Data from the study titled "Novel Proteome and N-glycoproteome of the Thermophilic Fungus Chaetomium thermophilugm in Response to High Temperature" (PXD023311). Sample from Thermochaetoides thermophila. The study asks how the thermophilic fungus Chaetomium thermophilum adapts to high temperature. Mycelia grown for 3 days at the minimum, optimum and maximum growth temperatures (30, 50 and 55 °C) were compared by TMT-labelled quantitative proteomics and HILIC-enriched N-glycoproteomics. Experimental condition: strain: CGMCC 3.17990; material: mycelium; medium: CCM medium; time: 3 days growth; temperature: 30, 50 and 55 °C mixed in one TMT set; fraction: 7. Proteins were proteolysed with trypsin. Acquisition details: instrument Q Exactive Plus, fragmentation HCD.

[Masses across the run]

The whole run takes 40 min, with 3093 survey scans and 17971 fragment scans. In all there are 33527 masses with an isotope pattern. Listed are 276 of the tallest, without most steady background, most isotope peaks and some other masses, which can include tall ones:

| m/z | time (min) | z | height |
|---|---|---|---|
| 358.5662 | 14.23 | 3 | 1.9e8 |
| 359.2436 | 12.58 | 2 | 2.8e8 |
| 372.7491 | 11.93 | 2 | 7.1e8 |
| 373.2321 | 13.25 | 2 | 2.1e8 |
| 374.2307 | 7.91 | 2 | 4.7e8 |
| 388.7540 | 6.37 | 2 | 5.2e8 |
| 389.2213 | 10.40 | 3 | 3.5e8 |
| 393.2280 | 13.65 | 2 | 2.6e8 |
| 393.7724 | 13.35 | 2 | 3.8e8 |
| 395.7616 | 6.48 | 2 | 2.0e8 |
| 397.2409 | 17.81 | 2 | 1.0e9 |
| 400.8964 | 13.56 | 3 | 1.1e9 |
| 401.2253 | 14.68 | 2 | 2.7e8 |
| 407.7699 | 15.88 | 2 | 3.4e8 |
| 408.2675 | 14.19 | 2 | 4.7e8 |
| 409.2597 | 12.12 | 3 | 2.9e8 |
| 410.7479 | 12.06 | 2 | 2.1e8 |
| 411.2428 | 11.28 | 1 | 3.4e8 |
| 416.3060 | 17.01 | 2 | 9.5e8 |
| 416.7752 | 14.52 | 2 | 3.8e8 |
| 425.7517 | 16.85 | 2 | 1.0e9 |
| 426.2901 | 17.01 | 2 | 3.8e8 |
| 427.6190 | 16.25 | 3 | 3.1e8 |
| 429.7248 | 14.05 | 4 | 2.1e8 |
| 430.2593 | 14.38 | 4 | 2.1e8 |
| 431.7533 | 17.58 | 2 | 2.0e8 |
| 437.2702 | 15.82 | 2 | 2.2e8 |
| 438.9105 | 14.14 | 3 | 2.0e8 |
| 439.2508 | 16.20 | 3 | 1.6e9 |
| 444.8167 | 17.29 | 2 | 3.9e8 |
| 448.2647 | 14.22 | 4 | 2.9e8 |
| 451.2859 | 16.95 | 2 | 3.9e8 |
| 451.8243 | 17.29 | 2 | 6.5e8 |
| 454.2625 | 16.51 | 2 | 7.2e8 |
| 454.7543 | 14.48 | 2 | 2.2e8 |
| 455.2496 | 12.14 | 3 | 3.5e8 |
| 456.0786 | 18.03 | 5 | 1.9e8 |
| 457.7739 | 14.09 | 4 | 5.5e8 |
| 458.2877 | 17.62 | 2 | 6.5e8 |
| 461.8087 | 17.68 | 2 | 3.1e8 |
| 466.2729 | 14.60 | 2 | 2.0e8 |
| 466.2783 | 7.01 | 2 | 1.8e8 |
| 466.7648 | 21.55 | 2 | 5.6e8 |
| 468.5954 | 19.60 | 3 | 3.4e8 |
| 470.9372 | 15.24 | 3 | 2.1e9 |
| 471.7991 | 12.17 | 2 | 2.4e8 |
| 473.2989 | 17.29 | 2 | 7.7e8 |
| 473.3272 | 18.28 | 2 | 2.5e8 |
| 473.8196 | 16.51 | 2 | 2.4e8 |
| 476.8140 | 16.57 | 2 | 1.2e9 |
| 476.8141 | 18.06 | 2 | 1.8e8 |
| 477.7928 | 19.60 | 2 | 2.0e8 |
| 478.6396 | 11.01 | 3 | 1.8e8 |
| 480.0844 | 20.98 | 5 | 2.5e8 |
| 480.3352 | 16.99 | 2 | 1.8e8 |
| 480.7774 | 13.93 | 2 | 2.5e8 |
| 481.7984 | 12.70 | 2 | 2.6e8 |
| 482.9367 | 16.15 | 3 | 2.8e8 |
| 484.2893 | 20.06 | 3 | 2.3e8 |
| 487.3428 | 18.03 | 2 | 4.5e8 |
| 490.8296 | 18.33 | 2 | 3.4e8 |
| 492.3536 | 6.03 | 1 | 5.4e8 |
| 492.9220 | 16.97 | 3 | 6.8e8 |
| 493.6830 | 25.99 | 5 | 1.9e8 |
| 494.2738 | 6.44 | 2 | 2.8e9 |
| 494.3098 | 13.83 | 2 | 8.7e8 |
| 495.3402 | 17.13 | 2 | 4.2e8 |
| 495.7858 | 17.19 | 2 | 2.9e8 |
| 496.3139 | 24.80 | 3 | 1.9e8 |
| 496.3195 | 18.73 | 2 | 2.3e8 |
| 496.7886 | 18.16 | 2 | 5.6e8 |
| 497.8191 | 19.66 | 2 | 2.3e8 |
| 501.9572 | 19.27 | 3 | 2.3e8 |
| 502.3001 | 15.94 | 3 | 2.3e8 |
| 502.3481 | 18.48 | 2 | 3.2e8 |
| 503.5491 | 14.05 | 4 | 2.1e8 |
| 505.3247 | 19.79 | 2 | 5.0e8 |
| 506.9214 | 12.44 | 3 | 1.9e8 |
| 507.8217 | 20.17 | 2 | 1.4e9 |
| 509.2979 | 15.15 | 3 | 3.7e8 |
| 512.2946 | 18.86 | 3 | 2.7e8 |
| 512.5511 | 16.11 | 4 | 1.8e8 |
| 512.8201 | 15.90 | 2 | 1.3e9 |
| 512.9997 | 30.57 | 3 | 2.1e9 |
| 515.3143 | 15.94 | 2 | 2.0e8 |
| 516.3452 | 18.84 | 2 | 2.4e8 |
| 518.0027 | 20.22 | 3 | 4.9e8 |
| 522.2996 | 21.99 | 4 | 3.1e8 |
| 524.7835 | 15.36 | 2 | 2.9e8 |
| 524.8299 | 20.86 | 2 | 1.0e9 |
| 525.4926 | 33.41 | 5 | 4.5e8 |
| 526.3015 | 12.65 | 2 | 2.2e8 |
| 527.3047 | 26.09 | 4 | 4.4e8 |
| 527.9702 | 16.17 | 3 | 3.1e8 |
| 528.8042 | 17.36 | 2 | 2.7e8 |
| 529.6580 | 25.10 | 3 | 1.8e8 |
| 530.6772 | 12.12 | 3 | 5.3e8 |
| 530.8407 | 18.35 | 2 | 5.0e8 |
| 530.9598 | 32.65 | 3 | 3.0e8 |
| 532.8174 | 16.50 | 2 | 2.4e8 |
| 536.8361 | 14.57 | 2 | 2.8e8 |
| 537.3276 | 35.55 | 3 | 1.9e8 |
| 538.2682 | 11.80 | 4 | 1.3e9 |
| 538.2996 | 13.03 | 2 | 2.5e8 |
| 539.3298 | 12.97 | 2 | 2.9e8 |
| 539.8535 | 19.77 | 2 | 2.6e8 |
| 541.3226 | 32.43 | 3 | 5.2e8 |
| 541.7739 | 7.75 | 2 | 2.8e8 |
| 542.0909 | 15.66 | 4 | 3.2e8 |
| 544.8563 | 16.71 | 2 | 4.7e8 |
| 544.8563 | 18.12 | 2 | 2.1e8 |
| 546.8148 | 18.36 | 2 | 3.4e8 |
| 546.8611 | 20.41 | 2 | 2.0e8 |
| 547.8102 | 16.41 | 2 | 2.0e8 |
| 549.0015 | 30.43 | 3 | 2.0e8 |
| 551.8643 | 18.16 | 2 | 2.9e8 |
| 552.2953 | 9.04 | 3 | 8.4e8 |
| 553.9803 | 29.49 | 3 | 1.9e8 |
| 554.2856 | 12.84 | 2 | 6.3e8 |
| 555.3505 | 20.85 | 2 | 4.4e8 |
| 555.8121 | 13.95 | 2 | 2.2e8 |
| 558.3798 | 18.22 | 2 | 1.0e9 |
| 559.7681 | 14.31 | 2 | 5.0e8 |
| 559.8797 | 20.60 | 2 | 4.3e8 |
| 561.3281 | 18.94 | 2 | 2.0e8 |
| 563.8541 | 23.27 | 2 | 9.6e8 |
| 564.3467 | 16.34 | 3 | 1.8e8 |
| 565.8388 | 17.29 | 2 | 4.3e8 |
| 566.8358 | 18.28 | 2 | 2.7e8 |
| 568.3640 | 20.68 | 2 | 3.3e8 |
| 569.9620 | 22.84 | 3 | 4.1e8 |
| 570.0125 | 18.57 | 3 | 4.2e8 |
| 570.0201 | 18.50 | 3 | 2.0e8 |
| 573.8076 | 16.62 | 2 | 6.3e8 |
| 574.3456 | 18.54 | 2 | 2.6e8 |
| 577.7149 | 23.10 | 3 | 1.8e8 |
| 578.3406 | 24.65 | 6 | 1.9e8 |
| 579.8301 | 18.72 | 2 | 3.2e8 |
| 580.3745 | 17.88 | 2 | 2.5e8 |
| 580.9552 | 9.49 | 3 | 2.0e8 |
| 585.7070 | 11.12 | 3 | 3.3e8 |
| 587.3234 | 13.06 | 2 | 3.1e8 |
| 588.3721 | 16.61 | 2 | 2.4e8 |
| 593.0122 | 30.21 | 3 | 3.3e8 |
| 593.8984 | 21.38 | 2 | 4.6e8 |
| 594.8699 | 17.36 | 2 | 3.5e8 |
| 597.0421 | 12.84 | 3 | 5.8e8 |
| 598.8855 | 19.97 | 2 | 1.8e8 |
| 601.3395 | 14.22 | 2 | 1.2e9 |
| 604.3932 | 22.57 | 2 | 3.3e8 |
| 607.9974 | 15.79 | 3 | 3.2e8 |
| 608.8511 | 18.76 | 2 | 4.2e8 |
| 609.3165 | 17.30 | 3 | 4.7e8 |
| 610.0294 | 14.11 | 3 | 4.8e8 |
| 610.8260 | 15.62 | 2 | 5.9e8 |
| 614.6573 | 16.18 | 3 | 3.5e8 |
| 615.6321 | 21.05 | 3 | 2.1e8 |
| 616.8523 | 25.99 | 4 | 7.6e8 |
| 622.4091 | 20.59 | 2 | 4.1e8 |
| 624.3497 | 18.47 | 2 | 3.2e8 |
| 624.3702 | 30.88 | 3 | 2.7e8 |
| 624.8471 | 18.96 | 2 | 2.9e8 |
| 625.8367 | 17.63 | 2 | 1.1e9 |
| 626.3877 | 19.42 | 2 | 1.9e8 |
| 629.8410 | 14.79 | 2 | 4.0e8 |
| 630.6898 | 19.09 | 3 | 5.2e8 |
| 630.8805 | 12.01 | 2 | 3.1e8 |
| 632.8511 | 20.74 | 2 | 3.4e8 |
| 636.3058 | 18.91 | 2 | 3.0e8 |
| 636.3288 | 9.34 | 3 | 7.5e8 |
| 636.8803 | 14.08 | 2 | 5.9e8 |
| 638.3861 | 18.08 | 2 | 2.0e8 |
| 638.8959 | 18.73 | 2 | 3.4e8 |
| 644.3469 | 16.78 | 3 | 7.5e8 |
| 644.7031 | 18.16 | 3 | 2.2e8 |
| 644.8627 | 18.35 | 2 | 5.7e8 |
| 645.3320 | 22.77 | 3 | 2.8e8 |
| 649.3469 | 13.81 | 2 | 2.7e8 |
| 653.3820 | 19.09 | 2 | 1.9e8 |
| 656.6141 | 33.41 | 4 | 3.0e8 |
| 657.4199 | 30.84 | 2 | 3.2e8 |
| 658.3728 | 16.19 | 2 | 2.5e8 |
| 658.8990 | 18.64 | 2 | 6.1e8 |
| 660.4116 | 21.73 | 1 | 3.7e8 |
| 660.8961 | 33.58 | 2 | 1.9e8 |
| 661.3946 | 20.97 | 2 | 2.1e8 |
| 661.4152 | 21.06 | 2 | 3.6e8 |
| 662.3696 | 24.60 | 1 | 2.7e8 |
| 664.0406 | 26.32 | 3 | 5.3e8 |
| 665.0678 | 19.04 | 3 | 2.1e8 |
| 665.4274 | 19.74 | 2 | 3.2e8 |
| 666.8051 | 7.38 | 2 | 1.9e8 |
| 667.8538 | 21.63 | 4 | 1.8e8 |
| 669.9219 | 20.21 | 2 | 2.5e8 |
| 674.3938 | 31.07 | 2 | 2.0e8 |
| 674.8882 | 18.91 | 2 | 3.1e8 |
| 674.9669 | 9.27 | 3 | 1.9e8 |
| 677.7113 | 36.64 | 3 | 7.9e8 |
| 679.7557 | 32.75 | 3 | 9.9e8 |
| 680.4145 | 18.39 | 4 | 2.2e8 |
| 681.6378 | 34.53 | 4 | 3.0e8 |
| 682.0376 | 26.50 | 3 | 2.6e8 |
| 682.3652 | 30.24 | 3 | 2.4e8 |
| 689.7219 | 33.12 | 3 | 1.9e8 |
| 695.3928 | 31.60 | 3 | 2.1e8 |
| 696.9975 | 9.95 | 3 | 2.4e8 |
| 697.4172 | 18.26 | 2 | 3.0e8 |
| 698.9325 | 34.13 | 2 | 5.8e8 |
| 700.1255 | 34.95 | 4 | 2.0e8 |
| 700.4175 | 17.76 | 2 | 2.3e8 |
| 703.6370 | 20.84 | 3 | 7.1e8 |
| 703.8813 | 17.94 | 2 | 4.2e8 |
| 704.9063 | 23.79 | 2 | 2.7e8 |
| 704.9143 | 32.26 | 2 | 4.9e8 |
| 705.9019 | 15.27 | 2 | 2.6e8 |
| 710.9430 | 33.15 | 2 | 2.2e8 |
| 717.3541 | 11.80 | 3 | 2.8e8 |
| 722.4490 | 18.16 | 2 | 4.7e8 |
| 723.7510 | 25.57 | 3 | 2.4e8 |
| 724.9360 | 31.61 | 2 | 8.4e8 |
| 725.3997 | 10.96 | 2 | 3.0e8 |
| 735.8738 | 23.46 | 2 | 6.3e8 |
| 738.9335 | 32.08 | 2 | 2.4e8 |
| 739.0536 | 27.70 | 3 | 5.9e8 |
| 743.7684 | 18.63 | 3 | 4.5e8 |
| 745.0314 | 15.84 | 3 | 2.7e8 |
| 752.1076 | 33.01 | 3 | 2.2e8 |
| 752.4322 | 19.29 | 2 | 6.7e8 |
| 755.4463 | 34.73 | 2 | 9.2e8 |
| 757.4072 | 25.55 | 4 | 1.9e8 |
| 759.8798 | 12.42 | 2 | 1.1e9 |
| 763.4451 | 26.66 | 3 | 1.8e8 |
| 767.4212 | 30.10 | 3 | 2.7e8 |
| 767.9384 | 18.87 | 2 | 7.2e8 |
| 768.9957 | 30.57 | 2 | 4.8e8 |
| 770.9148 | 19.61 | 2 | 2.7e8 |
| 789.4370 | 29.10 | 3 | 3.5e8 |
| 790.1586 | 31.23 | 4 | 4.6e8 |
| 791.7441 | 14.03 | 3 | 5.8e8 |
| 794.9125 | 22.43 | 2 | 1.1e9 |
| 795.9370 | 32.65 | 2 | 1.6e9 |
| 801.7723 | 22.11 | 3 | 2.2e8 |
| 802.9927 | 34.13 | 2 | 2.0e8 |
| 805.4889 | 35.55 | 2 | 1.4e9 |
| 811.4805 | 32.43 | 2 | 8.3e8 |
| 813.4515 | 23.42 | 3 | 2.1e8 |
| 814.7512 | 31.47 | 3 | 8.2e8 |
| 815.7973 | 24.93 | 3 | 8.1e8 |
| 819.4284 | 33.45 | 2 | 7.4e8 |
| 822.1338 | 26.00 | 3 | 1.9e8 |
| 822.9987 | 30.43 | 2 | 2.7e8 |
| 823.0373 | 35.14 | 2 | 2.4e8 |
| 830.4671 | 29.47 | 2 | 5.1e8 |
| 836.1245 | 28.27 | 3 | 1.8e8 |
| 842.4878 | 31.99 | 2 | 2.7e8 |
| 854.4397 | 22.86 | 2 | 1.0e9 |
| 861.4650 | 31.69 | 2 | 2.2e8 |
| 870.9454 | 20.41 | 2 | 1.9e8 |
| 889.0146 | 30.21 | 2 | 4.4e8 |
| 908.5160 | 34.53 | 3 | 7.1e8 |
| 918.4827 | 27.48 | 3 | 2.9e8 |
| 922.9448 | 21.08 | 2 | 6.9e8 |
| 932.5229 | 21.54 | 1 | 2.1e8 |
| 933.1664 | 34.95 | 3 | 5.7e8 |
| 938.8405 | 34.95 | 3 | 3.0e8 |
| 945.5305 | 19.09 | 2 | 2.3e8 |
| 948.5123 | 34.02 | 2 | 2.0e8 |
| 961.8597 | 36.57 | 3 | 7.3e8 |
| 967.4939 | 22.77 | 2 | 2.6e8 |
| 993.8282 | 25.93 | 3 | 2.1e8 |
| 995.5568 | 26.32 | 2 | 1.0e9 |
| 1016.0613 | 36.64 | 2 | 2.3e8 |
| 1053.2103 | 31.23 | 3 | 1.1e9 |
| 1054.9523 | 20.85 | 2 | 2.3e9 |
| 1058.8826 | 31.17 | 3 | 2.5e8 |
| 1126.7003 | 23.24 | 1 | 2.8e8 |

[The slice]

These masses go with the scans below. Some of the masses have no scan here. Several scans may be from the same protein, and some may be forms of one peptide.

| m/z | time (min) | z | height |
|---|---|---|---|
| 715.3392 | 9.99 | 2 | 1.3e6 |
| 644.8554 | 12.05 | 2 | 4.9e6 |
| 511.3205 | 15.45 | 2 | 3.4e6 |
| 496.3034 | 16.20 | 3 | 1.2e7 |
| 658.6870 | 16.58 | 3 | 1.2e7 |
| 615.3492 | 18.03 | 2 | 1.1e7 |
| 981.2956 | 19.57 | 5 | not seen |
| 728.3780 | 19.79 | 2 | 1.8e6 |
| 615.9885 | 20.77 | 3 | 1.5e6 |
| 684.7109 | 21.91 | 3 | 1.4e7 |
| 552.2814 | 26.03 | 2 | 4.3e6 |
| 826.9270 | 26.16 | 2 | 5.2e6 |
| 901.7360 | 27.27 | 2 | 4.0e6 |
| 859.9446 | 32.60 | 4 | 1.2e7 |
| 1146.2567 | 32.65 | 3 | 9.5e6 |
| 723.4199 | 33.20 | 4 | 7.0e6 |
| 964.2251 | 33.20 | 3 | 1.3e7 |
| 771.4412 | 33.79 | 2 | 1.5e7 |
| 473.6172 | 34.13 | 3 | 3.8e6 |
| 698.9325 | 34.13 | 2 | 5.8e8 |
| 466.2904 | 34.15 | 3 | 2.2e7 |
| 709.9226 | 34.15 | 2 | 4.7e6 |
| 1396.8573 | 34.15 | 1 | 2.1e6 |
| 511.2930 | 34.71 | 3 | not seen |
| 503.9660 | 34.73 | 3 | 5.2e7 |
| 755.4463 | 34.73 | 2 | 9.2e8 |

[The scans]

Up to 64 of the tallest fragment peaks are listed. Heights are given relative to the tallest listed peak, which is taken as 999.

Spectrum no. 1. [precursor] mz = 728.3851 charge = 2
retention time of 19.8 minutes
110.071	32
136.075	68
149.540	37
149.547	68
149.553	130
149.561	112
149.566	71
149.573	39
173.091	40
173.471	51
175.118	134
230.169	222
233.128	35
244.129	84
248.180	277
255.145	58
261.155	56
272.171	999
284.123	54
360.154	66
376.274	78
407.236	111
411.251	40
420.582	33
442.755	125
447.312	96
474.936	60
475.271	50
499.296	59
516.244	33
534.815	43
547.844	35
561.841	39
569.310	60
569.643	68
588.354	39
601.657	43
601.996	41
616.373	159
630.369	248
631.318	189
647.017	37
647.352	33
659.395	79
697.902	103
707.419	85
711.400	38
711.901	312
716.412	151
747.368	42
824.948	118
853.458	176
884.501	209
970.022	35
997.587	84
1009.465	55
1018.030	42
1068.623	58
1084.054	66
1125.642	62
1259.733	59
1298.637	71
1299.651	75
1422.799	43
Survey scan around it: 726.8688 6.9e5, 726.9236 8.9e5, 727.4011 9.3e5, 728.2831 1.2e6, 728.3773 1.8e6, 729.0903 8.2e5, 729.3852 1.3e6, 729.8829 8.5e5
Best candidate: no confident match

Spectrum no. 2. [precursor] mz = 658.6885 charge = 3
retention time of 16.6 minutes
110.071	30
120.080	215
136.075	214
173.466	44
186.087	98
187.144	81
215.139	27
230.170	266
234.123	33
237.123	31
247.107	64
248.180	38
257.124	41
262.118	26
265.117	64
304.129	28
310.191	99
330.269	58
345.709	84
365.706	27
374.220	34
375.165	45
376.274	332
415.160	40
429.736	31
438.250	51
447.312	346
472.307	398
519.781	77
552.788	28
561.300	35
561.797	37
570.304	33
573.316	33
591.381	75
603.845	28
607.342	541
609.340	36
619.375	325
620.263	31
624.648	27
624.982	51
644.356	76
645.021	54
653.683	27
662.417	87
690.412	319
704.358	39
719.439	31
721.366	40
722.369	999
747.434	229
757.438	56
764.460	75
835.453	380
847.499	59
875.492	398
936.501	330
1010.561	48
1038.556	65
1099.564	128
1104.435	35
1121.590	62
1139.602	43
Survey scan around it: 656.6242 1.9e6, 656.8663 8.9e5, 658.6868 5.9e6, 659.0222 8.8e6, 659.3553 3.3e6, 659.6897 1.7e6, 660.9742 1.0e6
Best candidate: K[+229.1629]NFAGQYTIDC[+57.0215]AK[+229.1629]
Assignment confidence: near certain
Fragment annotation: imm. F 120.08, imm. Y 136.08, internal-GQ 186.09, internal-TI-CO 187.14, internal-TI 215.14, cleaved tag 230.17, internal-NF-CO 234.12, internal-YT-CO 237.12, internal-YT-H2O 247.11, internal-AGQ 257.12, internal-NF 262.12, internal-YT 265.12, b3++ 310.19, a1+ 330.27, b4++ 345.71, b5-NH3++ 365.71, b5++ 374.22, y1+ 376.27, b6-NH3++ 429.74, b6++ 438.25, y2+ 447.31, b2+ 472.31, b7++ 519.78, b8-H2O++ 561.30, b8-NH3++ 561.80, b8++ 570.30, a3+ 591.38, y3+ 607.34, b3+ 619.38, a4+ 662.42, b4+ 690.41, y4-H2O+ 704.36, a5+ 719.44, y4+ 722.37, b5+ 747.43, y5+ 835.45, a6+ 847.50, b6+ 875.49, y6+ 936.50, a7+ 1010.56, b7+ 1038.56, y7+ 1099.56, b8-H2O+ 1121.59, b8+ 1139.60

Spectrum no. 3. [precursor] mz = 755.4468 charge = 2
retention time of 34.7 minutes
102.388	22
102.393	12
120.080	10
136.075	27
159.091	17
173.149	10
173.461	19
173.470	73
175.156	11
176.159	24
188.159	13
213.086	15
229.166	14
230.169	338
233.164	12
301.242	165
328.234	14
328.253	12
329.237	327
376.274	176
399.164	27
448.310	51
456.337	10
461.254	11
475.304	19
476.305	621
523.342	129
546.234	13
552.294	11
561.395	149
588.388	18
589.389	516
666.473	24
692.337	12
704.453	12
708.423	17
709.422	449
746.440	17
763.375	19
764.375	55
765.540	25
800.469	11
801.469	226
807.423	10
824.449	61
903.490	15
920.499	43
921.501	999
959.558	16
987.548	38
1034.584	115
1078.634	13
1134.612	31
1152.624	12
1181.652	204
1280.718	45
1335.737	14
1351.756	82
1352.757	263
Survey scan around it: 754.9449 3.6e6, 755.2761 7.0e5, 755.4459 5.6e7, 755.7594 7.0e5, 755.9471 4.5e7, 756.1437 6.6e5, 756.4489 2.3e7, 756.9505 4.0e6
Best candidate: [+229.1629]-VFIPDWFK[+229.1629]
Assignment confidence: near certain
Fragment annotation: imm. F 120.08, imm. W 159.09, internal-PD 213.09, cleaved tag 230.17, a1+ 301.24, b1+ 329.24, y1+ 376.27, internal-PDW 399.16, a2+ 448.31, y5++ 461.25, b2+ 476.31, y2+ 523.34, internal-PDWF 546.23, a3+ 561.40, b3+ 589.39, y3+ 709.42, precursor-H2O++ 746.44, b5+ 801.47, y4-NH3+ 807.42, y4+ 824.45, y5-H2O+ 903.49, y5+ 921.50, a6+ 959.56, b6+ 987.55, y6+ 1034.58, b7+ 1134.61, y7+ 1181.65

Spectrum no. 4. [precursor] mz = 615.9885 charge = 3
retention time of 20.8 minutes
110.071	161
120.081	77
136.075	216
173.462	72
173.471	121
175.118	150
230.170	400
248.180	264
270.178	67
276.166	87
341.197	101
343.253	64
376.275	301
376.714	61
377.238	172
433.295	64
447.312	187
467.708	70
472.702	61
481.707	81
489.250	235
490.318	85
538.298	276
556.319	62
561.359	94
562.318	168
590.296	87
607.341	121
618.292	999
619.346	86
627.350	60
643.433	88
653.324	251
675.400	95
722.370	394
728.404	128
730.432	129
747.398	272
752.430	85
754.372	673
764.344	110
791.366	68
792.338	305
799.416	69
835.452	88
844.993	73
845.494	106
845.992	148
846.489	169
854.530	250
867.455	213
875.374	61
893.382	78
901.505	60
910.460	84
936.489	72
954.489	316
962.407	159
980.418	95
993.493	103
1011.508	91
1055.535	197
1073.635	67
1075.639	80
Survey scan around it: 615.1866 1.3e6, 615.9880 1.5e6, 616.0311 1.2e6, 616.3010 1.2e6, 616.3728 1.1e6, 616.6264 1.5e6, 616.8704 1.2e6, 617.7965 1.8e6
Compared with scan 2, the neutral mass is about 128.10 Da lighter. Recurring here: scan 2's y1+, y2+, y3+, y4+ and y5+. Shifted by that mass: scan 2's b4+ to 562.32 (b3+ here), b6+ to 747.40 (b5+ here), b7+ to 910.46 (b6+ here), b8+ to 1011.51 (b7+ here).
Best candidate: [+229.1629]-NFAGQYTIDC[+57.0215]AK[+229.1629]
Assignment confidence: near certain
Fragment annotation: imm. F 120.08, imm. Y 136.08, cleaved tag 230.17, y1+ 376.28, y2+ 447.31, b3+ 562.32, y3+ 607.34, y4+ 722.37, b5+ 747.40, y5+ 835.45, b6+ 910.46, b7-H2O+ 993.49, b7+ 1011.51

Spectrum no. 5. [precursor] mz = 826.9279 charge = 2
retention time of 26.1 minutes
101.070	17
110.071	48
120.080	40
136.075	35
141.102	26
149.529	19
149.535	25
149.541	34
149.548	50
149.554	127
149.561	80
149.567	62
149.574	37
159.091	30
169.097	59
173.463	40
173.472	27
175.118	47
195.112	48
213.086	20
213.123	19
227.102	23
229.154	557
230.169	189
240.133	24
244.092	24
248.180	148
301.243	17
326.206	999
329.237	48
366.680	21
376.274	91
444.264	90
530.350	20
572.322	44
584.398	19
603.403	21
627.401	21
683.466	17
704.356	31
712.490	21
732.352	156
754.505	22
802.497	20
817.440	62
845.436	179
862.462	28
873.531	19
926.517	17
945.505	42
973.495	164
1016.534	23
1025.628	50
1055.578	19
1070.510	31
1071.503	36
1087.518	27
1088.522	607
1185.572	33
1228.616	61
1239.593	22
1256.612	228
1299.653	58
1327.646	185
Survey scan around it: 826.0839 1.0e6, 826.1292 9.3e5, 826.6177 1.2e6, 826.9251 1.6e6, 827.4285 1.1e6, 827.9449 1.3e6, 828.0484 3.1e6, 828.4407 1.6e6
Best candidate: [+229.1629]-VDQC[+57.0215]LQDPAAPPL
Assignment confidence: near certain
Fragment annotation: imm. Q 101.07, internal-PA-CO 141.10, internal-PA 169.10, internal-PP 195.11, internal-DP 213.09, y2+ 229.15, cleaved tag 230.17, internal-PAA 240.13, internal-DQ 244.09, a1+ 301.24, y3+ 326.21, b1+ 329.24, b2+ 444.26, b3+ 572.32, a4+ 704.36, b4+ 732.35, a5+ 817.44, b5+ 845.44, a6+ 945.51, b6+ 973.50, b7-H2O+ 1070.51, b7-NH3+ 1071.50, b7+ 1088.52, b8+ 1185.57, a9+ 1228.62, b9-NH3+ 1239.59, b9+ 1256.61, a10+ 1299.65, b10+ 1327.65

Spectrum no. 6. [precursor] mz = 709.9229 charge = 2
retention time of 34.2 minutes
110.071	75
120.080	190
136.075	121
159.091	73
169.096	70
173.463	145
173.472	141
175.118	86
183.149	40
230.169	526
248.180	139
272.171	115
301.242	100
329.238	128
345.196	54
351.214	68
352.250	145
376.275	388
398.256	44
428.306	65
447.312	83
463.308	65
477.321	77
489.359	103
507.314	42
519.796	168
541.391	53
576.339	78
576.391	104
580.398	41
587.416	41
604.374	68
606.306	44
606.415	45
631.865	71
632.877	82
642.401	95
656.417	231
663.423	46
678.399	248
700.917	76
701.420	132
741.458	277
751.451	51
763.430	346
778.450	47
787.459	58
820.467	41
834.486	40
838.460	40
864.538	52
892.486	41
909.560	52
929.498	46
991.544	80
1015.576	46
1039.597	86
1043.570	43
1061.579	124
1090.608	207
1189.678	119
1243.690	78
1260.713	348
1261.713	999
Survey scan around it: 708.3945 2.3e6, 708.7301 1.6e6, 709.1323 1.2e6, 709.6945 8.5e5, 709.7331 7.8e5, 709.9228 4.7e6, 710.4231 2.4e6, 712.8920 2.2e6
Best candidate: [+229.1629]-VVLDFFAK[+229.1629] + a sodium ion in place of a proton (+21.982 Da) (site open)
Assignment confidence: very likely
Fragment annotation: imm. F 120.08, cleaved tag 230.17, a1+ 301.24, b1+ 329.24, y1+ 376.28, b2+ 428.31, y2+ 447.31, b3+ 541.39, b4+ 678.40, precursor-H2O++ 700.92, y6+ 991.54, a7+ 1015.58, b7+ 1043.57, y7+ 1090.61

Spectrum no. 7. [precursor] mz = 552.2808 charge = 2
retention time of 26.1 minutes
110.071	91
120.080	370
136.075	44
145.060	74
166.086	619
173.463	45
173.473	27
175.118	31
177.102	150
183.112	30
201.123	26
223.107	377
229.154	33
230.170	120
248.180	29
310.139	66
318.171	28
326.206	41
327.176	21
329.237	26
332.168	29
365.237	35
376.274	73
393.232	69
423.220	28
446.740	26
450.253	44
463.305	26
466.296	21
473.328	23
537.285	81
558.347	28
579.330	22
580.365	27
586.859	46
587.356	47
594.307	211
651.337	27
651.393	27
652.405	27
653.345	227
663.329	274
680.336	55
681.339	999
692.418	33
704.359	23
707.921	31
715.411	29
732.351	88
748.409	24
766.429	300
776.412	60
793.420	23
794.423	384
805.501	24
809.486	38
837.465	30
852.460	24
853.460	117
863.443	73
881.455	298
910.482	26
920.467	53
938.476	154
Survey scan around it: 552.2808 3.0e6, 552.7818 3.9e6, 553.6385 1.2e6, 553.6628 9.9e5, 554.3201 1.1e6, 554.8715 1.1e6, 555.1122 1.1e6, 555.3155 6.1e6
Best candidate: [+229.1629]-YGSGSLSGF
Assignment confidence: near certain
Fragment annotation: imm. F 120.08, imm. Y 136.08, internal-GS 145.06, y1+ 166.09, internal-SL-H2O 183.11, internal-SL 201.12, y2+ 223.11, cleaved tag 230.17, y3+ 310.14, a1+ 365.24, b1+ 393.23, y4+ 423.22, b2+ 450.25, b3+ 537.29, b4+ 594.31, a5+ 653.35, b5-H2O+ 663.33, b5+ 681.34, a6+ 766.43, b6-H2O+ 776.41, b6+ 794.42, a7+ 853.46, b7-H2O+ 863.44, b7+ 881.46, a8+ 910.48, b8-H2O+ 920.47, b8+ 938.48

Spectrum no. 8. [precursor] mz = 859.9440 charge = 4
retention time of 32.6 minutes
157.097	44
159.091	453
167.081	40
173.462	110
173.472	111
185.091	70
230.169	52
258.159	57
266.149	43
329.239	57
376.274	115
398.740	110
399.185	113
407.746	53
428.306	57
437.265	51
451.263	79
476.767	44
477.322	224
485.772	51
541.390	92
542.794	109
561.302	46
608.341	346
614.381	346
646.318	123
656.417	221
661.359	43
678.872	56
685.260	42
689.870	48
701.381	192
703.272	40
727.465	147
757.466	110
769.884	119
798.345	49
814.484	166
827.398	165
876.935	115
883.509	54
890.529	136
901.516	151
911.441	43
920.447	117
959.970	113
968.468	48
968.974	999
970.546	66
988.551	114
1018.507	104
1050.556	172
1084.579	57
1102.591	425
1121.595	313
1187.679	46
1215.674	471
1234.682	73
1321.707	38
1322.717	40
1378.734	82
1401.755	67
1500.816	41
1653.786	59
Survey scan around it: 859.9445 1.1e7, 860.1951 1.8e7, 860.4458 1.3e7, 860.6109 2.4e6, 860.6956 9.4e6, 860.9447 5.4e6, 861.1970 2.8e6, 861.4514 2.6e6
Best candidate: [+229.1629]-VVLDTGSSNLWVPSVDC[+57.0215]GSIAC[+57.0215]YLHTK[+229.1629]
Assignment confidence: near certain
Fragment annotation: internal-PS-CO 157.10, imm. W 159.09, internal-PS-H2O 167.08, internal-PS 185.09, cleaved tag 230.17, b1+ 329.24, y1+ 376.27, internal-PSVD 399.19, b2+ 428.31, y2+ 477.32, b3+ 541.39, y7++ 561.30, y3+ 614.38, y15+++ 646.32, b4+ 656.42, y9++ 661.36, y10++ 689.87, y4+ 727.47, b5+ 757.47, y11++ 769.88, b6+ 814.48, y12++ 827.40, y13++ 876.94, b7-H2O+ 883.51, y5+ 890.53, b7+ 901.52, y14-H2O++ 911.44, y14++ 920.45, y15-H2O++ 959.97, y15++ 968.97, b8-H2O+ 970.55, b8+ 988.55, y16++ 1018.51, y6+ 1050.56, b9-H2O+ 1084.58, b9+ 1102.59, y7+ 1121.60, a10+ 1187.68, b10+ 1215.67, y8+ 1234.68, y9+ 1321.71, y9+ isotope 1322.72, y10+ 1378.73, b11+ 1401.76, b12+ 1500.82, y12+ 1653.79

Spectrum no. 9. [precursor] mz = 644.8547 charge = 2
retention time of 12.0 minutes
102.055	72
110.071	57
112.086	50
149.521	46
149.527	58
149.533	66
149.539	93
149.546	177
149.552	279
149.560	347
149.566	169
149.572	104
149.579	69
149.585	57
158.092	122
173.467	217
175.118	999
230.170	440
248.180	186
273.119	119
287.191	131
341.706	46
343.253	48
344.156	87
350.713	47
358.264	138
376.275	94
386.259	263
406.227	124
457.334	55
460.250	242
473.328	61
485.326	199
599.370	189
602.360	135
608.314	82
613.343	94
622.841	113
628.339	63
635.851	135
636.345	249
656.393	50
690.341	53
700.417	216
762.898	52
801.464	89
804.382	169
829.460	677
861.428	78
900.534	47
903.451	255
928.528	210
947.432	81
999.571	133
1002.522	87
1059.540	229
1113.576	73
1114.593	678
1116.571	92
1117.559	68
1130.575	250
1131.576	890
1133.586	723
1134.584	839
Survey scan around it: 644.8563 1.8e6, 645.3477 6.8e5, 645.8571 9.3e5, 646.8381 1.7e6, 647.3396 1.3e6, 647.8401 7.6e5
Best candidate: [+229.1629]-GVVNTEVADR
Assignment confidence: near certain
Fragment annotation: imm. E 102.06, imm. R-NH3 112.09, y1-NH3+ 158.09, y1+ 175.12, cleaved tag 230.17, y2-NH3+ 273.12, b1+ 287.19, y3-NH3+ 344.16, a2+ 358.26, b2+ 386.26, a3+ 457.33, y4+ 460.25, b3+ 485.33, b4+ 599.37, precursor-H2O++ 635.85, precursor-NH3++ 636.35, y6+ 690.34, b5+ 700.42, a6+ 801.46, y7+ 804.38, b6+ 829.46, a7+ 900.53, y8+ 903.45, b7+ 928.53, b8+ 999.57, y9+ 1002.52, b9+ 1114.59

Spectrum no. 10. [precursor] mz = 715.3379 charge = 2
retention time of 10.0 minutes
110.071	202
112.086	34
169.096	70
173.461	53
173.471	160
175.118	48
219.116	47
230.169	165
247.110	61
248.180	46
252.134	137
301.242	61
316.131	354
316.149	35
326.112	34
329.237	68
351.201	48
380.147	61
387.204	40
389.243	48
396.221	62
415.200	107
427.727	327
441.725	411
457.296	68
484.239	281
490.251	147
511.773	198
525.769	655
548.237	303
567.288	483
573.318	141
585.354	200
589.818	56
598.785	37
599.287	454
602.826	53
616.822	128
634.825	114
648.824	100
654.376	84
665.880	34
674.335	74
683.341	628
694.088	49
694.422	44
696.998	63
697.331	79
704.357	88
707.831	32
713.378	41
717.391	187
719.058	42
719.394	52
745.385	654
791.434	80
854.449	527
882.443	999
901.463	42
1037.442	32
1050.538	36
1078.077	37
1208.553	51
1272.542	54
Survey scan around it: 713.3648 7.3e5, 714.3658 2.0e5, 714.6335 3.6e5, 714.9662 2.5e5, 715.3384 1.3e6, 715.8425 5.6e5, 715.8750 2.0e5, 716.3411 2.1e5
Best candidate: [+229.1629]-VGAQC[+57.0215]HPAM[+15.9949]VD
Assignment confidence: near certain
Fragment annotation: imm. H 110.07, internal-PA 169.10, internal-M[+15.9949]V-CO 219.12, cleaved tag 230.17, internal-M[+15.9949]V 247.11, a1+ 301.24, internal-PAM[+15.9949] 316.13, y3-CH4SO+ 316.15, b1+ 329.24, y3+ 380.15, internal-PAM[+15.9949]V 415.20, b6++ 441.73, b3+ 457.30, y5-CH4SO+ 484.24, b7++ 490.25, b8++ 525.77, y5+ 548.24, b4+ 585.35, b9++ 599.29, b10++ 648.82, precursor-CH4SO++ 683.34, a5+ 717.39, b5+ 745.39, a6+ 854.45, b6+ 882.44, y10-CH4SO+ 1037.44, b8+ 1050.54

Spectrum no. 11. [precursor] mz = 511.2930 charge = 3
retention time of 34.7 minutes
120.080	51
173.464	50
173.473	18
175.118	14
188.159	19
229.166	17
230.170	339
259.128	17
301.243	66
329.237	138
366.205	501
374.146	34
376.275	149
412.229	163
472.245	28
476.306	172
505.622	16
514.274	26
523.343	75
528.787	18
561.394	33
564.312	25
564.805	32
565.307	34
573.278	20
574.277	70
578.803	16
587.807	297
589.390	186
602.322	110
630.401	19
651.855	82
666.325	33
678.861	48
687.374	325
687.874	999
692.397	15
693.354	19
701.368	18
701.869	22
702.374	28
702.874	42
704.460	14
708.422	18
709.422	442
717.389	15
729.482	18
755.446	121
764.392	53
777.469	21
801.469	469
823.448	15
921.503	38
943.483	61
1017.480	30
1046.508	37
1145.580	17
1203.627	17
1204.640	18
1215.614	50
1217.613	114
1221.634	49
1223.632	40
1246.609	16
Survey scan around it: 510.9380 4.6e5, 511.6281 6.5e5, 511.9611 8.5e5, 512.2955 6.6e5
Against scan 3, this peptide measures about 21.98 Da heavier. Recurring here: scan 3's b1+, b2+, b3+, y1+, y2+ and y3+. Shifted by that mass, divided by the ion's charge: that scan's b5+ to 823.45, y5+ to 943.48, y5++ to 472.25, y7+ to 1203.63.
Best candidate: [+229.1629]-VFIPDWFK[+229.1629] and a sodium ion in place of a proton (+21.982 Da), position not fixed by the fragments
Assignment confidence: very likely
Fragment annotation: imm. F 120.08, cleaved tag 230.17, a1+ 301.24, b1+ 329.24, y1+ 376.28, y5++ 472.25, b2+ 476.31, precursor-NH3+++ 505.62, y2+ 523.34, y6++ 528.79, a3+ 561.39, b3+ 589.39, y7++ 602.32, y3-NH3+ 692.40, y3+ 709.42, b5+ 823.45, y5+ 943.48, y7+ 1203.63, y7+ isotope 1204.64

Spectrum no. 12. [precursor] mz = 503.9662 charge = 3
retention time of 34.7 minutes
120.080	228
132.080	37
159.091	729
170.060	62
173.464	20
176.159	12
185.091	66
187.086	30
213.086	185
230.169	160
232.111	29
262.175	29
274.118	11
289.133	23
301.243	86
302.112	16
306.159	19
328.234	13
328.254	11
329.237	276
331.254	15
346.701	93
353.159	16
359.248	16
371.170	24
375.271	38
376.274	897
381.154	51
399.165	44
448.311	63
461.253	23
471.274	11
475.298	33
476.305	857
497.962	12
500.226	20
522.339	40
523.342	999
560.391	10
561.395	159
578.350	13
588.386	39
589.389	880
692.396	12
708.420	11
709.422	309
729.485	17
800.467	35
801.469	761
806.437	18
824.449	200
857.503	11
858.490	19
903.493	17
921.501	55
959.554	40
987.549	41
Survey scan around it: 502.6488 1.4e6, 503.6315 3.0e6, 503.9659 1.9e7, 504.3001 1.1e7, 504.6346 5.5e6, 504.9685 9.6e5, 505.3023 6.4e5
The same neutral mass as scan 3, in a different charge state and at about the same time. Recurring here: that scan's b5+, b6+, y1+, y2+, y3+, y4+, y5+ and y5++.
Best candidate: [+229.1629]-VFIPDWFK[+229.1629]
Assignment confidence: near certain
Fragment annotation: imm. F 120.08, imm. W 159.09, internal-PD-CO 185.09, internal-PD 213.09, cleaved tag 230.17, y2++ 262.18, internal-DW-CO 274.12, a1+ 301.24, internal-DW 302.11, b1+ 329.24, y3-NH3++ 346.70, y1-NH3+ 359.25, y1+ 376.27, internal-PDW 399.17, a2+ 448.31, y5++ 461.25, b2+ 476.31, precursor-H2O+++ 497.96, y2+ 523.34, a3+ 561.40, b3+ 589.39, y3-NH3+ 692.40, y3+ 709.42, b5+ 801.47, y4-H2O+ 806.44, y4+ 824.45, y5-H2O+ 903.49, y5+ 921.50, a6+ 959.55, b6+ 987.55

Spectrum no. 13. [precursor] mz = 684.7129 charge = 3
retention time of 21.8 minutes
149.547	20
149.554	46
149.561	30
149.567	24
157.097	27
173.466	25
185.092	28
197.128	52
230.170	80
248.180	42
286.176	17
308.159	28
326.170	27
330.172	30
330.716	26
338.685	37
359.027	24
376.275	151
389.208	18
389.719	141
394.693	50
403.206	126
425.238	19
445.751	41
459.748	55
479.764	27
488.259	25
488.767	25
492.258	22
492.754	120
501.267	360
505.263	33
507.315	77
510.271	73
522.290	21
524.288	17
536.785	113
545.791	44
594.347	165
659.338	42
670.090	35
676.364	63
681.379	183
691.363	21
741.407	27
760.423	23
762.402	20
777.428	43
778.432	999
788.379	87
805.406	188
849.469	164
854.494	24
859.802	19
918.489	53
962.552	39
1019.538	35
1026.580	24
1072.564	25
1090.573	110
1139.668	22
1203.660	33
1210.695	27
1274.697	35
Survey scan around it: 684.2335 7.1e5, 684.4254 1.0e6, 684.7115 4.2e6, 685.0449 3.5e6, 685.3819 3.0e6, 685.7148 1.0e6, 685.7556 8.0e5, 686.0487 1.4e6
Best candidate: no confident match

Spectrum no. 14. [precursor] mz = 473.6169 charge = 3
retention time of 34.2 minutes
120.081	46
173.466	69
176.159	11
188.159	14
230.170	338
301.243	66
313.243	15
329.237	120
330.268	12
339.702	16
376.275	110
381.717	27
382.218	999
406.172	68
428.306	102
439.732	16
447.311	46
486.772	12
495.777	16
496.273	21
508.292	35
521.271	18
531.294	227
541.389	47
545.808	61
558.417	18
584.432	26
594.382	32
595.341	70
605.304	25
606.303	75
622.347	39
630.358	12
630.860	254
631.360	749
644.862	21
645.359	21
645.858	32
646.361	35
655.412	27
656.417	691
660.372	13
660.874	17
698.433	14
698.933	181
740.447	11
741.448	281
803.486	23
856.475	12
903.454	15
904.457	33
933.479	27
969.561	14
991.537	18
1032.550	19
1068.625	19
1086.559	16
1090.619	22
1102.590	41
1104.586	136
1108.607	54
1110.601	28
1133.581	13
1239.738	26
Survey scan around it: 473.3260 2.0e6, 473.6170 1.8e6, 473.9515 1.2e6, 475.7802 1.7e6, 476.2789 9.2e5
The same neutral mass as scan 6, in a different charge state and at about the same time. The peaks in common include that scan's b1+, b2+, b3+, y1+, y2+ and y6+.
Best candidate: [+229.1629]-VVLDFFAK[+229.1629], carrying a sodium ion in place of a proton (+21.982 Da) at an undetermined site
Assignment confidence: very likely
Fragment annotation: imm. F 120.08, cleaved tag 230.17, a1+ 301.24, b1+ 329.24, y1+ 376.28, b2+ 428.31, y5++ 439.73, y2+ 447.31, y6++ 496.27, b3+ 541.39, y7++ 545.81, y3+ 594.38, y4+ 741.45, y6+ 991.54

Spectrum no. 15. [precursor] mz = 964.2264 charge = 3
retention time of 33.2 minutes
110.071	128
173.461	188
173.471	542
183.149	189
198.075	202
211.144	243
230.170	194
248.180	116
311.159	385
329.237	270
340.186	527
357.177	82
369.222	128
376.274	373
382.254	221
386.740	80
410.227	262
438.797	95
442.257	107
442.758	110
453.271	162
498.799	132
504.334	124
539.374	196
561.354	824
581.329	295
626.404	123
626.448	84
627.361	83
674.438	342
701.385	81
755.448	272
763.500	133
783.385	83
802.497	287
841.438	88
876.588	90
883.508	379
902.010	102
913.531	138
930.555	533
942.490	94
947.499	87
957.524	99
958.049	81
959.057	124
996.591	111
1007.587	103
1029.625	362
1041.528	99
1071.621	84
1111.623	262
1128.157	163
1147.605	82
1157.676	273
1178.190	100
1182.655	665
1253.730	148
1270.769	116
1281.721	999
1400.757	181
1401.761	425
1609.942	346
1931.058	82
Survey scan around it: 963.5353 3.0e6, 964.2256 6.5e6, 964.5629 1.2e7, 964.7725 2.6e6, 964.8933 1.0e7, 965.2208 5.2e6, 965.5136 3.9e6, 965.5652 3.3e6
Best candidate: [+229.1629]-VPLSEQLDAVPIEIQVQQLGQK[+229.1629]
Assignment confidence: near certain
Fragment annotation: internal-PL-CO 183.15, internal-PL 211.14, cleaved tag 230.17, b1+ 329.24, internal-PIE 340.19, internal-QLD 357.18, y1+ 376.27, internal-PIEI 453.27, y2+ 504.33, b3+ 539.37, y3+ 561.35, internal-PIEIQ 581.33, b4+ 626.40, y4+ 674.44, b5+ 755.45, y5+ 802.50, b6+ 883.51, y6-NH3+ 913.53, y6+ 930.56, b7+ 996.59, y7+ 1029.63, b8+ 1111.62, y8+ 1157.68, b9+ 1182.66, y9-NH3+ 1253.73, y9+ 1270.77, b10+ 1281.72, y12+ 1609.94

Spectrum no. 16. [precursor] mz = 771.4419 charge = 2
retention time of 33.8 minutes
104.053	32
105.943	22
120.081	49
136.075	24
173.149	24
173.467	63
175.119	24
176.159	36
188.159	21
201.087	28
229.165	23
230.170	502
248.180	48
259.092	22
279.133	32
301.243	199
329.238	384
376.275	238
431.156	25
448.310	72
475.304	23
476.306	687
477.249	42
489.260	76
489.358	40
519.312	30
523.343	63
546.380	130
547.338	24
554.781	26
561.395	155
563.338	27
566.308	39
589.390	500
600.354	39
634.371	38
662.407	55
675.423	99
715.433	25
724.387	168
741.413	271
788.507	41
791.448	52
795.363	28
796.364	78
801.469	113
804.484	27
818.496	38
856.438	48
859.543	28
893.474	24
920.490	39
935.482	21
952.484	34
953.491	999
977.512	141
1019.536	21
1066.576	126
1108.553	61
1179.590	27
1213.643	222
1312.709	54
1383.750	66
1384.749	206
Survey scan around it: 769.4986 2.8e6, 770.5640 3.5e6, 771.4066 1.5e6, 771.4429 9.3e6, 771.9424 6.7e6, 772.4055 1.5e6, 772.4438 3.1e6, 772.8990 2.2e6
Against scan 3, this peptide measures about 31.99 Da heavier. Recurring here: that scan's b1+, b2+, b3+, b5+, y1+ and y2+. Moved by the same mass, divided by the ion's charge: scan 3's b6+ to 1019.54, y3+ to 741.41, y4+ to 856.44, y5+ to 953.49, y5++ to 477.25.
Best candidate: [+229.1629]-VFIPDW[+31.9898]FK[+229.1629]
Assignment confidence: very likely
Fragment annotation: imm. F 120.08, cleaved tag 230.17, a1+ 301.24, b1+ 329.24, y1+ 376.28, internal-PDW[+31.9898] 431.16, a2+ 448.31, b2+ 476.31, y5++ 477.25, y2+ 523.34, a3+ 561.40, b3+ 589.39, y3-NH3+ 724.39, y3+ 741.41, b5+ 801.47, y4+ 856.44, y5-H2O+ 935.48, y5+ 953.49, b6+ 1019.54, y6+ 1066.58, y7+ 1213.64

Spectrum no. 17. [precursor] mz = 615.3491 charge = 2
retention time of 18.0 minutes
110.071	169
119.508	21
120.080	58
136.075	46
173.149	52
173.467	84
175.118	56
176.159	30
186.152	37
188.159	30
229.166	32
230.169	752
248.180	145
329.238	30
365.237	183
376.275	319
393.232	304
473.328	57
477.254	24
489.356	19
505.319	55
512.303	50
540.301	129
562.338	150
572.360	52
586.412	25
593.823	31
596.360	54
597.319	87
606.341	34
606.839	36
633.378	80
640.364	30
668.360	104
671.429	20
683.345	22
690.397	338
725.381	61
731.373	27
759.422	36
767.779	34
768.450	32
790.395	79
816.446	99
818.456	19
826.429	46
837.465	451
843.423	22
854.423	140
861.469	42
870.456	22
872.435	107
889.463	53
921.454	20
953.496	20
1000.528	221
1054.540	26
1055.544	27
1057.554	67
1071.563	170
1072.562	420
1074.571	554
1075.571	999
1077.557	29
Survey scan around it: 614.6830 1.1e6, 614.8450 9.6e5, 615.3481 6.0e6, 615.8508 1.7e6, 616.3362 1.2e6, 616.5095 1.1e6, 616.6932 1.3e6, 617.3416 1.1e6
Best candidate: [+229.1629]-YFGAGEK[+229.1629]
Assignment confidence: near certain
Fragment annotation: imm. F 120.08, imm. Y 136.08, cleaved tag 230.17, a1+ 365.24, y1+ 376.28, b1+ 393.23, y2+ 505.32, a2+ 512.30, b2+ 540.30, y3+ 562.34, b3+ 597.32, precursor-H2O++ 606.34, precursor-NH3++ 606.84, y4+ 633.38, a4+ 640.36, b4+ 668.36, y5+ 690.40, b5+ 725.38, a6+ 826.43, y6+ 837.47, b6+ 854.42

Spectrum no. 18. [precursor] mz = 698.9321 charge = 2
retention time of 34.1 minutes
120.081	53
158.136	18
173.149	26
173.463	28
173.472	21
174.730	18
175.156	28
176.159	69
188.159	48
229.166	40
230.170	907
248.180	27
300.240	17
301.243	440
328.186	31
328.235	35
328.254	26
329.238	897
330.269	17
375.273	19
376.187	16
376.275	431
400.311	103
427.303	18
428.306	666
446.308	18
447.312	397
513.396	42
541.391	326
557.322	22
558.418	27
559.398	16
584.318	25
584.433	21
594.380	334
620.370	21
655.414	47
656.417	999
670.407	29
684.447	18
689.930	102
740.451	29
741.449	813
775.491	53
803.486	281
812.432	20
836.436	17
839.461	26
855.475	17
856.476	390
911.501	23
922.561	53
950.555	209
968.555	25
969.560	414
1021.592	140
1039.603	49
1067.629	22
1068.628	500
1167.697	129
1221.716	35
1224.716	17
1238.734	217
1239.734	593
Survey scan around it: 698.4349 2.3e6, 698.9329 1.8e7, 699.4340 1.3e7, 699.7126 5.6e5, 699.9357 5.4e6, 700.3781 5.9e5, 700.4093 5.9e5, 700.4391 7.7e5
Compared with scan 14, the neutral mass is about 21.98 Da lighter. The peaks in common include scan 14's b1+, b2+, b3+, y1+, y2+, y3+ and y4+. Shifted by that mass: that scan's y6+ to 969.56.
Best candidate: [+229.1629]-VVLDFFAK[+229.1629]
Assignment confidence: near certain
Fragment annotation: imm. F 120.08, cleaved tag 230.17, a1+ 301.24, internal-VLD 328.19, b1+ 329.24, internal-LDF 376.19, y1+ 376.28, a2+ 400.31, b2+ 428.31, y2+ 447.31, a3+ 513.40, b3+ 541.39, y3+ 594.38, b4+ 656.42, precursor-H2O++ 689.93, y4+ 741.45, a5+ 775.49, b5+ 803.49, y5+ 856.48, a6+ 922.56, b6+ 950.56, y6+ 969.56, b7+ 1021.59, y7+ 1068.63

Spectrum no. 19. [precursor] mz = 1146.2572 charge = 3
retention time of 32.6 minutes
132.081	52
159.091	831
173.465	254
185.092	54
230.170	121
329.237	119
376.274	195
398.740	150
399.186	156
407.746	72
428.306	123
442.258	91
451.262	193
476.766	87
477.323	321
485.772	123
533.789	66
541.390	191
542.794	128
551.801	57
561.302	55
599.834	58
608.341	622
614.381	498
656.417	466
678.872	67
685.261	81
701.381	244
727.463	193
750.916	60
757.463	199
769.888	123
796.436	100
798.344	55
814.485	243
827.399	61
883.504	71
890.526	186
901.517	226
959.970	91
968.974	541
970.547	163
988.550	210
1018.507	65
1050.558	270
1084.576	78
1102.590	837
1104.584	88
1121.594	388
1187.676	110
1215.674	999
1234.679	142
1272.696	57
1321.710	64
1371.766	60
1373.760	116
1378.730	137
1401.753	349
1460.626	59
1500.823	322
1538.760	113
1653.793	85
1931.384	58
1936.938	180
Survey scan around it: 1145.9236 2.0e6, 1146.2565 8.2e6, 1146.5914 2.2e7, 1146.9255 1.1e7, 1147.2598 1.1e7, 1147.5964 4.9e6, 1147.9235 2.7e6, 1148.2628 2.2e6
The same neutral mass as scan 8, in a different charge state and at about the same time. Recurring here: scan 8's y8+, y9+, y10+, y11++, y12+, y12++, y15++ and y16++.
Best candidate: [+229.1629]-VVLDTGSSNLWVPSVDC[+57.0215]GSIAC[+57.0215]YLHTK[+229.1629]
Assignment confidence: near certain
Fragment annotation: imm. W 159.09, internal-PS 185.09, cleaved tag 230.17, b1+ 329.24, y1+ 376.27, internal-PSVD 399.19, b2+ 428.31, y2+ 477.32, b3+ 541.39, y7++ 561.30, y3+ 614.38, b4+ 656.42, y4+ 727.46, b5+ 757.46, y11++ 769.89, b6+ 814.49, y12++ 827.40, b7-H2O+ 883.50, y5+ 890.53, b7+ 901.52, y15-H2O++ 959.97, y15++ 968.97, b8-H2O+ 970.55, b8+ 988.55, y16++ 1018.51, y6+ 1050.56, b9-H2O+ 1084.58, b9+ 1102.59, y7+ 1121.59, a10+ 1187.68, b10+ 1215.67, y8+ 1234.68, y9+ 1321.71, a11+ 1373.76, y10+ 1378.73, b11+ 1401.75, b12+ 1500.82, y11+ 1538.76, y12+ 1653.79, y15+ 1936.94

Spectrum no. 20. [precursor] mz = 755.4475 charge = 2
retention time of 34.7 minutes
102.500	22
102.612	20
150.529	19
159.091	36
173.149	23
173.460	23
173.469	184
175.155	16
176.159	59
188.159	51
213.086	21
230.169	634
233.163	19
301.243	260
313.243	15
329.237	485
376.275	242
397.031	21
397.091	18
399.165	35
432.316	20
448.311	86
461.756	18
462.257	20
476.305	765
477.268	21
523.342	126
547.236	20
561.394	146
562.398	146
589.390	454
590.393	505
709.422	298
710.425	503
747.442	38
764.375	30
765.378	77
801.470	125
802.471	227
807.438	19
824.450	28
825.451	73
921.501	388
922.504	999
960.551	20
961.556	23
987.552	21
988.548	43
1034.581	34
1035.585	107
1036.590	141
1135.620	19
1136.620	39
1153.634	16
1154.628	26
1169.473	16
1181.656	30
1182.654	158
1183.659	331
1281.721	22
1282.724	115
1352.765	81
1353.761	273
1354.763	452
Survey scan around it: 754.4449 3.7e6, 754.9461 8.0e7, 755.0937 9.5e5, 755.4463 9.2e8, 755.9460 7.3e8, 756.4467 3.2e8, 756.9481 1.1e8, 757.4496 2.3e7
The same precursor as scan 3 and at about the same time. The peaks in common include scan 3's b6+, y1+, y2+, y3+, y4+, y5+, y6+ and y7+.
Best candidate: [+229.1629]-VFIPDWFK[+229.1629]
Assignment confidence: near certain
Fragment annotation: imm. W 159.09, cleaved tag 230.17, a1+ 301.24, b1+ 329.24, y1+ 376.28, internal-PDW 399.17, a2+ 448.31, b2+ 476.31, y2+ 523.34, a3+ 561.39, b3+ 589.39, y3+ 709.42, b5+ 801.47, y4+ 824.45, y5+ 921.50, b6+ 987.55, y6+ 1034.58, y7+ 1181.66

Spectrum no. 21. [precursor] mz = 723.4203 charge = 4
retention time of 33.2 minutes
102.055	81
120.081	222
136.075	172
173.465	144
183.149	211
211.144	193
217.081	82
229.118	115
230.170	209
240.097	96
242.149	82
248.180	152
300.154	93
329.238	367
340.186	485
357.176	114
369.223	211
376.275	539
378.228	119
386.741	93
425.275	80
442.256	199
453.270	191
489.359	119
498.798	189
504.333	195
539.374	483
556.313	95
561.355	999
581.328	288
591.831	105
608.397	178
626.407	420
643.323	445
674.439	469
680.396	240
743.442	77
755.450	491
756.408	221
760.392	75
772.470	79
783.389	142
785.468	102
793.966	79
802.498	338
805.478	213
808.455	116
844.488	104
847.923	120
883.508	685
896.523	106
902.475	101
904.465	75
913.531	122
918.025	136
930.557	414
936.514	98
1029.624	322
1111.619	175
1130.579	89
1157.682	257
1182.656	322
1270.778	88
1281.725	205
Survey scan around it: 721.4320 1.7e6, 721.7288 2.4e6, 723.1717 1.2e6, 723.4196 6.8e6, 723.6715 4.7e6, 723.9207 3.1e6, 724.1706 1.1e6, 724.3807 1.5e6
The same neutral mass as scan 15, in a different charge state and at about the same time. Shared peaks include scan 15's y2+, y3+, y4+, y5+, y6+, y7+, y8+ and y9+.
Best candidate: [+229.1629]-VPLSEQLDAVPIEIQVQQLGQK[+229.1629]
Assignment confidence: near certain
Fragment annotation: imm. E 102.06, internal-PL-CO 183.15, internal-PL 211.14, internal-SE 217.08, internal-LD 229.12, cleaved tag 230.17, internal-QL 242.15, internal-LDA 300.15, b1+ 329.24, internal-PIE 340.19, internal-QLD 357.18, y1+ 376.28, internal-PIEI 453.27, y2+ 504.33, b3+ 539.37, y3+ 561.36, internal-PIEIQ 581.33, b4-H2O+ 608.40, b4+ 626.41, y4+ 674.44, internal-PIEIQV 680.40, b5+ 755.45, y5-NH3+ 785.47, y5+ 802.50, y12++ 805.48, b6+ 883.51, y6-NH3+ 913.53, y6+ 930.56, y7+ 1029.62, b8+ 1111.62, y8+ 1157.68, b9+ 1182.66, y9+ 1270.78, b10+ 1281.73

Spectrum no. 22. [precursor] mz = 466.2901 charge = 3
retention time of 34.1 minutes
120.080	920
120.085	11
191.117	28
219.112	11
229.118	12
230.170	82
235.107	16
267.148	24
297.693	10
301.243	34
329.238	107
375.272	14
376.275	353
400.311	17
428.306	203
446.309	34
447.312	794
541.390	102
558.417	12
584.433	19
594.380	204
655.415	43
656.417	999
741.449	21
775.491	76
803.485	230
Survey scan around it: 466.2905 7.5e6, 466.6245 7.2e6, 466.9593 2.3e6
The same neutral mass as scan 18, at another charge and at about the same time. Shared peaks include that scan's b2+, b3+, b4+, b5+, y1+, y2+, y3+ and y4+.
Best candidate: [+229.1629]-VVLDFFAK[+229.1629]
Assignment confidence: near certain
Fragment annotation: imm. F 120.08, internal-FA-CO 191.12, internal-FA 219.11, internal-LD 229.12, cleaved tag 230.17, y3++ 297.69, a1+ 301.24, b1+ 329.24, y1+ 376.28, a2+ 400.31, b2+ 428.31, y2+ 447.31, b3+ 541.39, y3+ 594.38, b4+ 656.42, y4+ 741.45, a5+ 775.49, b5+ 803.49

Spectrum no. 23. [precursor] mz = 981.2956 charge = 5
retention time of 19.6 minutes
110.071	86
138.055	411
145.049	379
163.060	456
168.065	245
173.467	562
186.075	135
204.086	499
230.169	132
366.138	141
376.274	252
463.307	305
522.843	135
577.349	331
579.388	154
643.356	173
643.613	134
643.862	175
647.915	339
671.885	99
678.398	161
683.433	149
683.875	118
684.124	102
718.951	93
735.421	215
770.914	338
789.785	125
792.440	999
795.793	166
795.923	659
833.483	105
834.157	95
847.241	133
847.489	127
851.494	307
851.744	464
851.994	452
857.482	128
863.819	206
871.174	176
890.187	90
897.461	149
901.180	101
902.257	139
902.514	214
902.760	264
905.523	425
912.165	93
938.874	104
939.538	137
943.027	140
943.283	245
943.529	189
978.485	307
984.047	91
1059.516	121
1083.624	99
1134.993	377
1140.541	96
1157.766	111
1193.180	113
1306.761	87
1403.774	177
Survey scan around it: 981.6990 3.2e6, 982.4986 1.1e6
Best candidate: unknown

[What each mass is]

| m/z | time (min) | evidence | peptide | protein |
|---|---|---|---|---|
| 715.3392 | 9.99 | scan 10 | [+229.1629]-VGAQC[+57.0215]HPAM[+15.9949]VD | Dienelactone hydrolase domain-containing protein (G0S1E4) |
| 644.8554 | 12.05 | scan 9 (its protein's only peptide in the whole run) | [+229.1629]-GVVNTEVADR | Putative nicotinamide riboside protein (G0RZA1) (rests on one peptide) |
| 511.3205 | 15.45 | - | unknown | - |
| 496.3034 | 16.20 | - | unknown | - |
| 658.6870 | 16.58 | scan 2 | K[+229.1629]NFAGQYTIDC[+57.0215]AK[+229.1629] | Aspartic-type endopeptidase-like protein (G0S288) |
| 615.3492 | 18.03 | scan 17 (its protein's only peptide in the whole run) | [+229.1629]-YFGAGEK[+229.1629] | Putative carbohydrate transmembrane transporter protein (G0S741) (rests on one peptide) |
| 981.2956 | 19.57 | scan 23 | unknown | - |
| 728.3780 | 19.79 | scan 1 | unknown | - |
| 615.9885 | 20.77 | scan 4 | [+229.1629]-NFAGQYTIDC[+57.0215]AK[+229.1629] | Aspartic-type endopeptidase-like protein (G0S288) |
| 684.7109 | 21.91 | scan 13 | unknown | - |
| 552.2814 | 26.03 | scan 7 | [+229.1629]-YGSGSLSGF | Aspartic-type endopeptidase-like protein (G0S288) |
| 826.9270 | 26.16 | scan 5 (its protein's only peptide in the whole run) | [+229.1629]-VDQC[+57.0215]LQDPAAPPL | Hydrolase-like protein (G0S3X4) (rests on one peptide) |
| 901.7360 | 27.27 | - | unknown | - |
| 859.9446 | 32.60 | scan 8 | [+229.1629]-VVLDTGSSNLWVPSVDC[+57.0215]GSIAC[+57.0215]YLHTK[+229.1629] | Aspartic-type endopeptidase-like protein (G0S288) |
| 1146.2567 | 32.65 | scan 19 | [+229.1629]-VVLDTGSSNLWVPSVDC[+57.0215]GSIAC[+57.0215]YLHTK[+229.1629] | Aspartic-type endopeptidase-like protein (G0S288) |
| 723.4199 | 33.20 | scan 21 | [+229.1629]-VPLSEQLDAVPIEIQVQQLGQK[+229.1629] | Aspartic-type endopeptidase-like protein (G0S288) |
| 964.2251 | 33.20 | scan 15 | [+229.1629]-VPLSEQLDAVPIEIQVQQLGQK[+229.1629] | Aspartic-type endopeptidase-like protein (G0S288) |
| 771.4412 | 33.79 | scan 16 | [+229.1629]-VFIPDW[+31.9898]FK[+229.1629] | Dienelactone hydrolase domain-containing protein (G0S1E4) |
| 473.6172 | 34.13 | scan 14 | [+229.1629]-VVLDFFAK[+229.1629] + a sodium ion in place of a proton (+21.982 Da) (site open) | Dienelactone hydrolase domain-containing protein (G0S1E4) |
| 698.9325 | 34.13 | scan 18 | [+229.1629]-VVLDFFAK[+229.1629] | Dienelactone hydrolase domain-containing protein (G0S1E4) |
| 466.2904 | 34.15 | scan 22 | [+229.1629]-VVLDFFAK[+229.1629] | Dienelactone hydrolase domain-containing protein (G0S1E4) |
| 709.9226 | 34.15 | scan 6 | [+229.1629]-VVLDFFAK[+229.1629] and a sodium ion in place of a proton (+21.982 Da), position not fixed by the fragments | Dienelactone hydrolase domain-containing protein (G0S1E4) |
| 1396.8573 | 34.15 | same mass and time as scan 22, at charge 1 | [+229.1629]-VVLDFFAK[+229.1629] | Dienelactone hydrolase domain-containing protein (G0S1E4) |
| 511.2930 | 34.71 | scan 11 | [+229.1629]-VFIPDWFK[+229.1629] with a sodium ion in place of a proton (+21.982 Da) (unlocalised) | Dienelactone hydrolase domain-containing protein (G0S1E4) |
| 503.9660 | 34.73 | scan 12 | [+229.1629]-VFIPDWFK[+229.1629] | Dienelactone hydrolase domain-containing protein (G0S1E4) |
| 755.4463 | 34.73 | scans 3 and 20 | [+229.1629]-VFIPDWFK[+229.1629] | Dienelactone hydrolase domain-containing protein (G0S1E4) |

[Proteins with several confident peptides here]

- Scans 2, 4, 7, 8, 15, 19 and 21: 5 peptides of Aspartic-type endopeptidase-like protein (CTHT_0016370, G0S288, Chaetomium thermophilum). These scans cover residues 27-48, 101-127, 147-155 and 309-321 of its 396 residues.
- Scans 3, 6, 10, 11, 12, 14, 16, 18, 20 and 22: 3 peptides of Dienelactone hydrolase domain-containing protein (CTHT_0013300, G0S1E4, Chaetomium thermophilum). These scans cover residues 167-174, 252-262 and 332-339 of its 347 residues.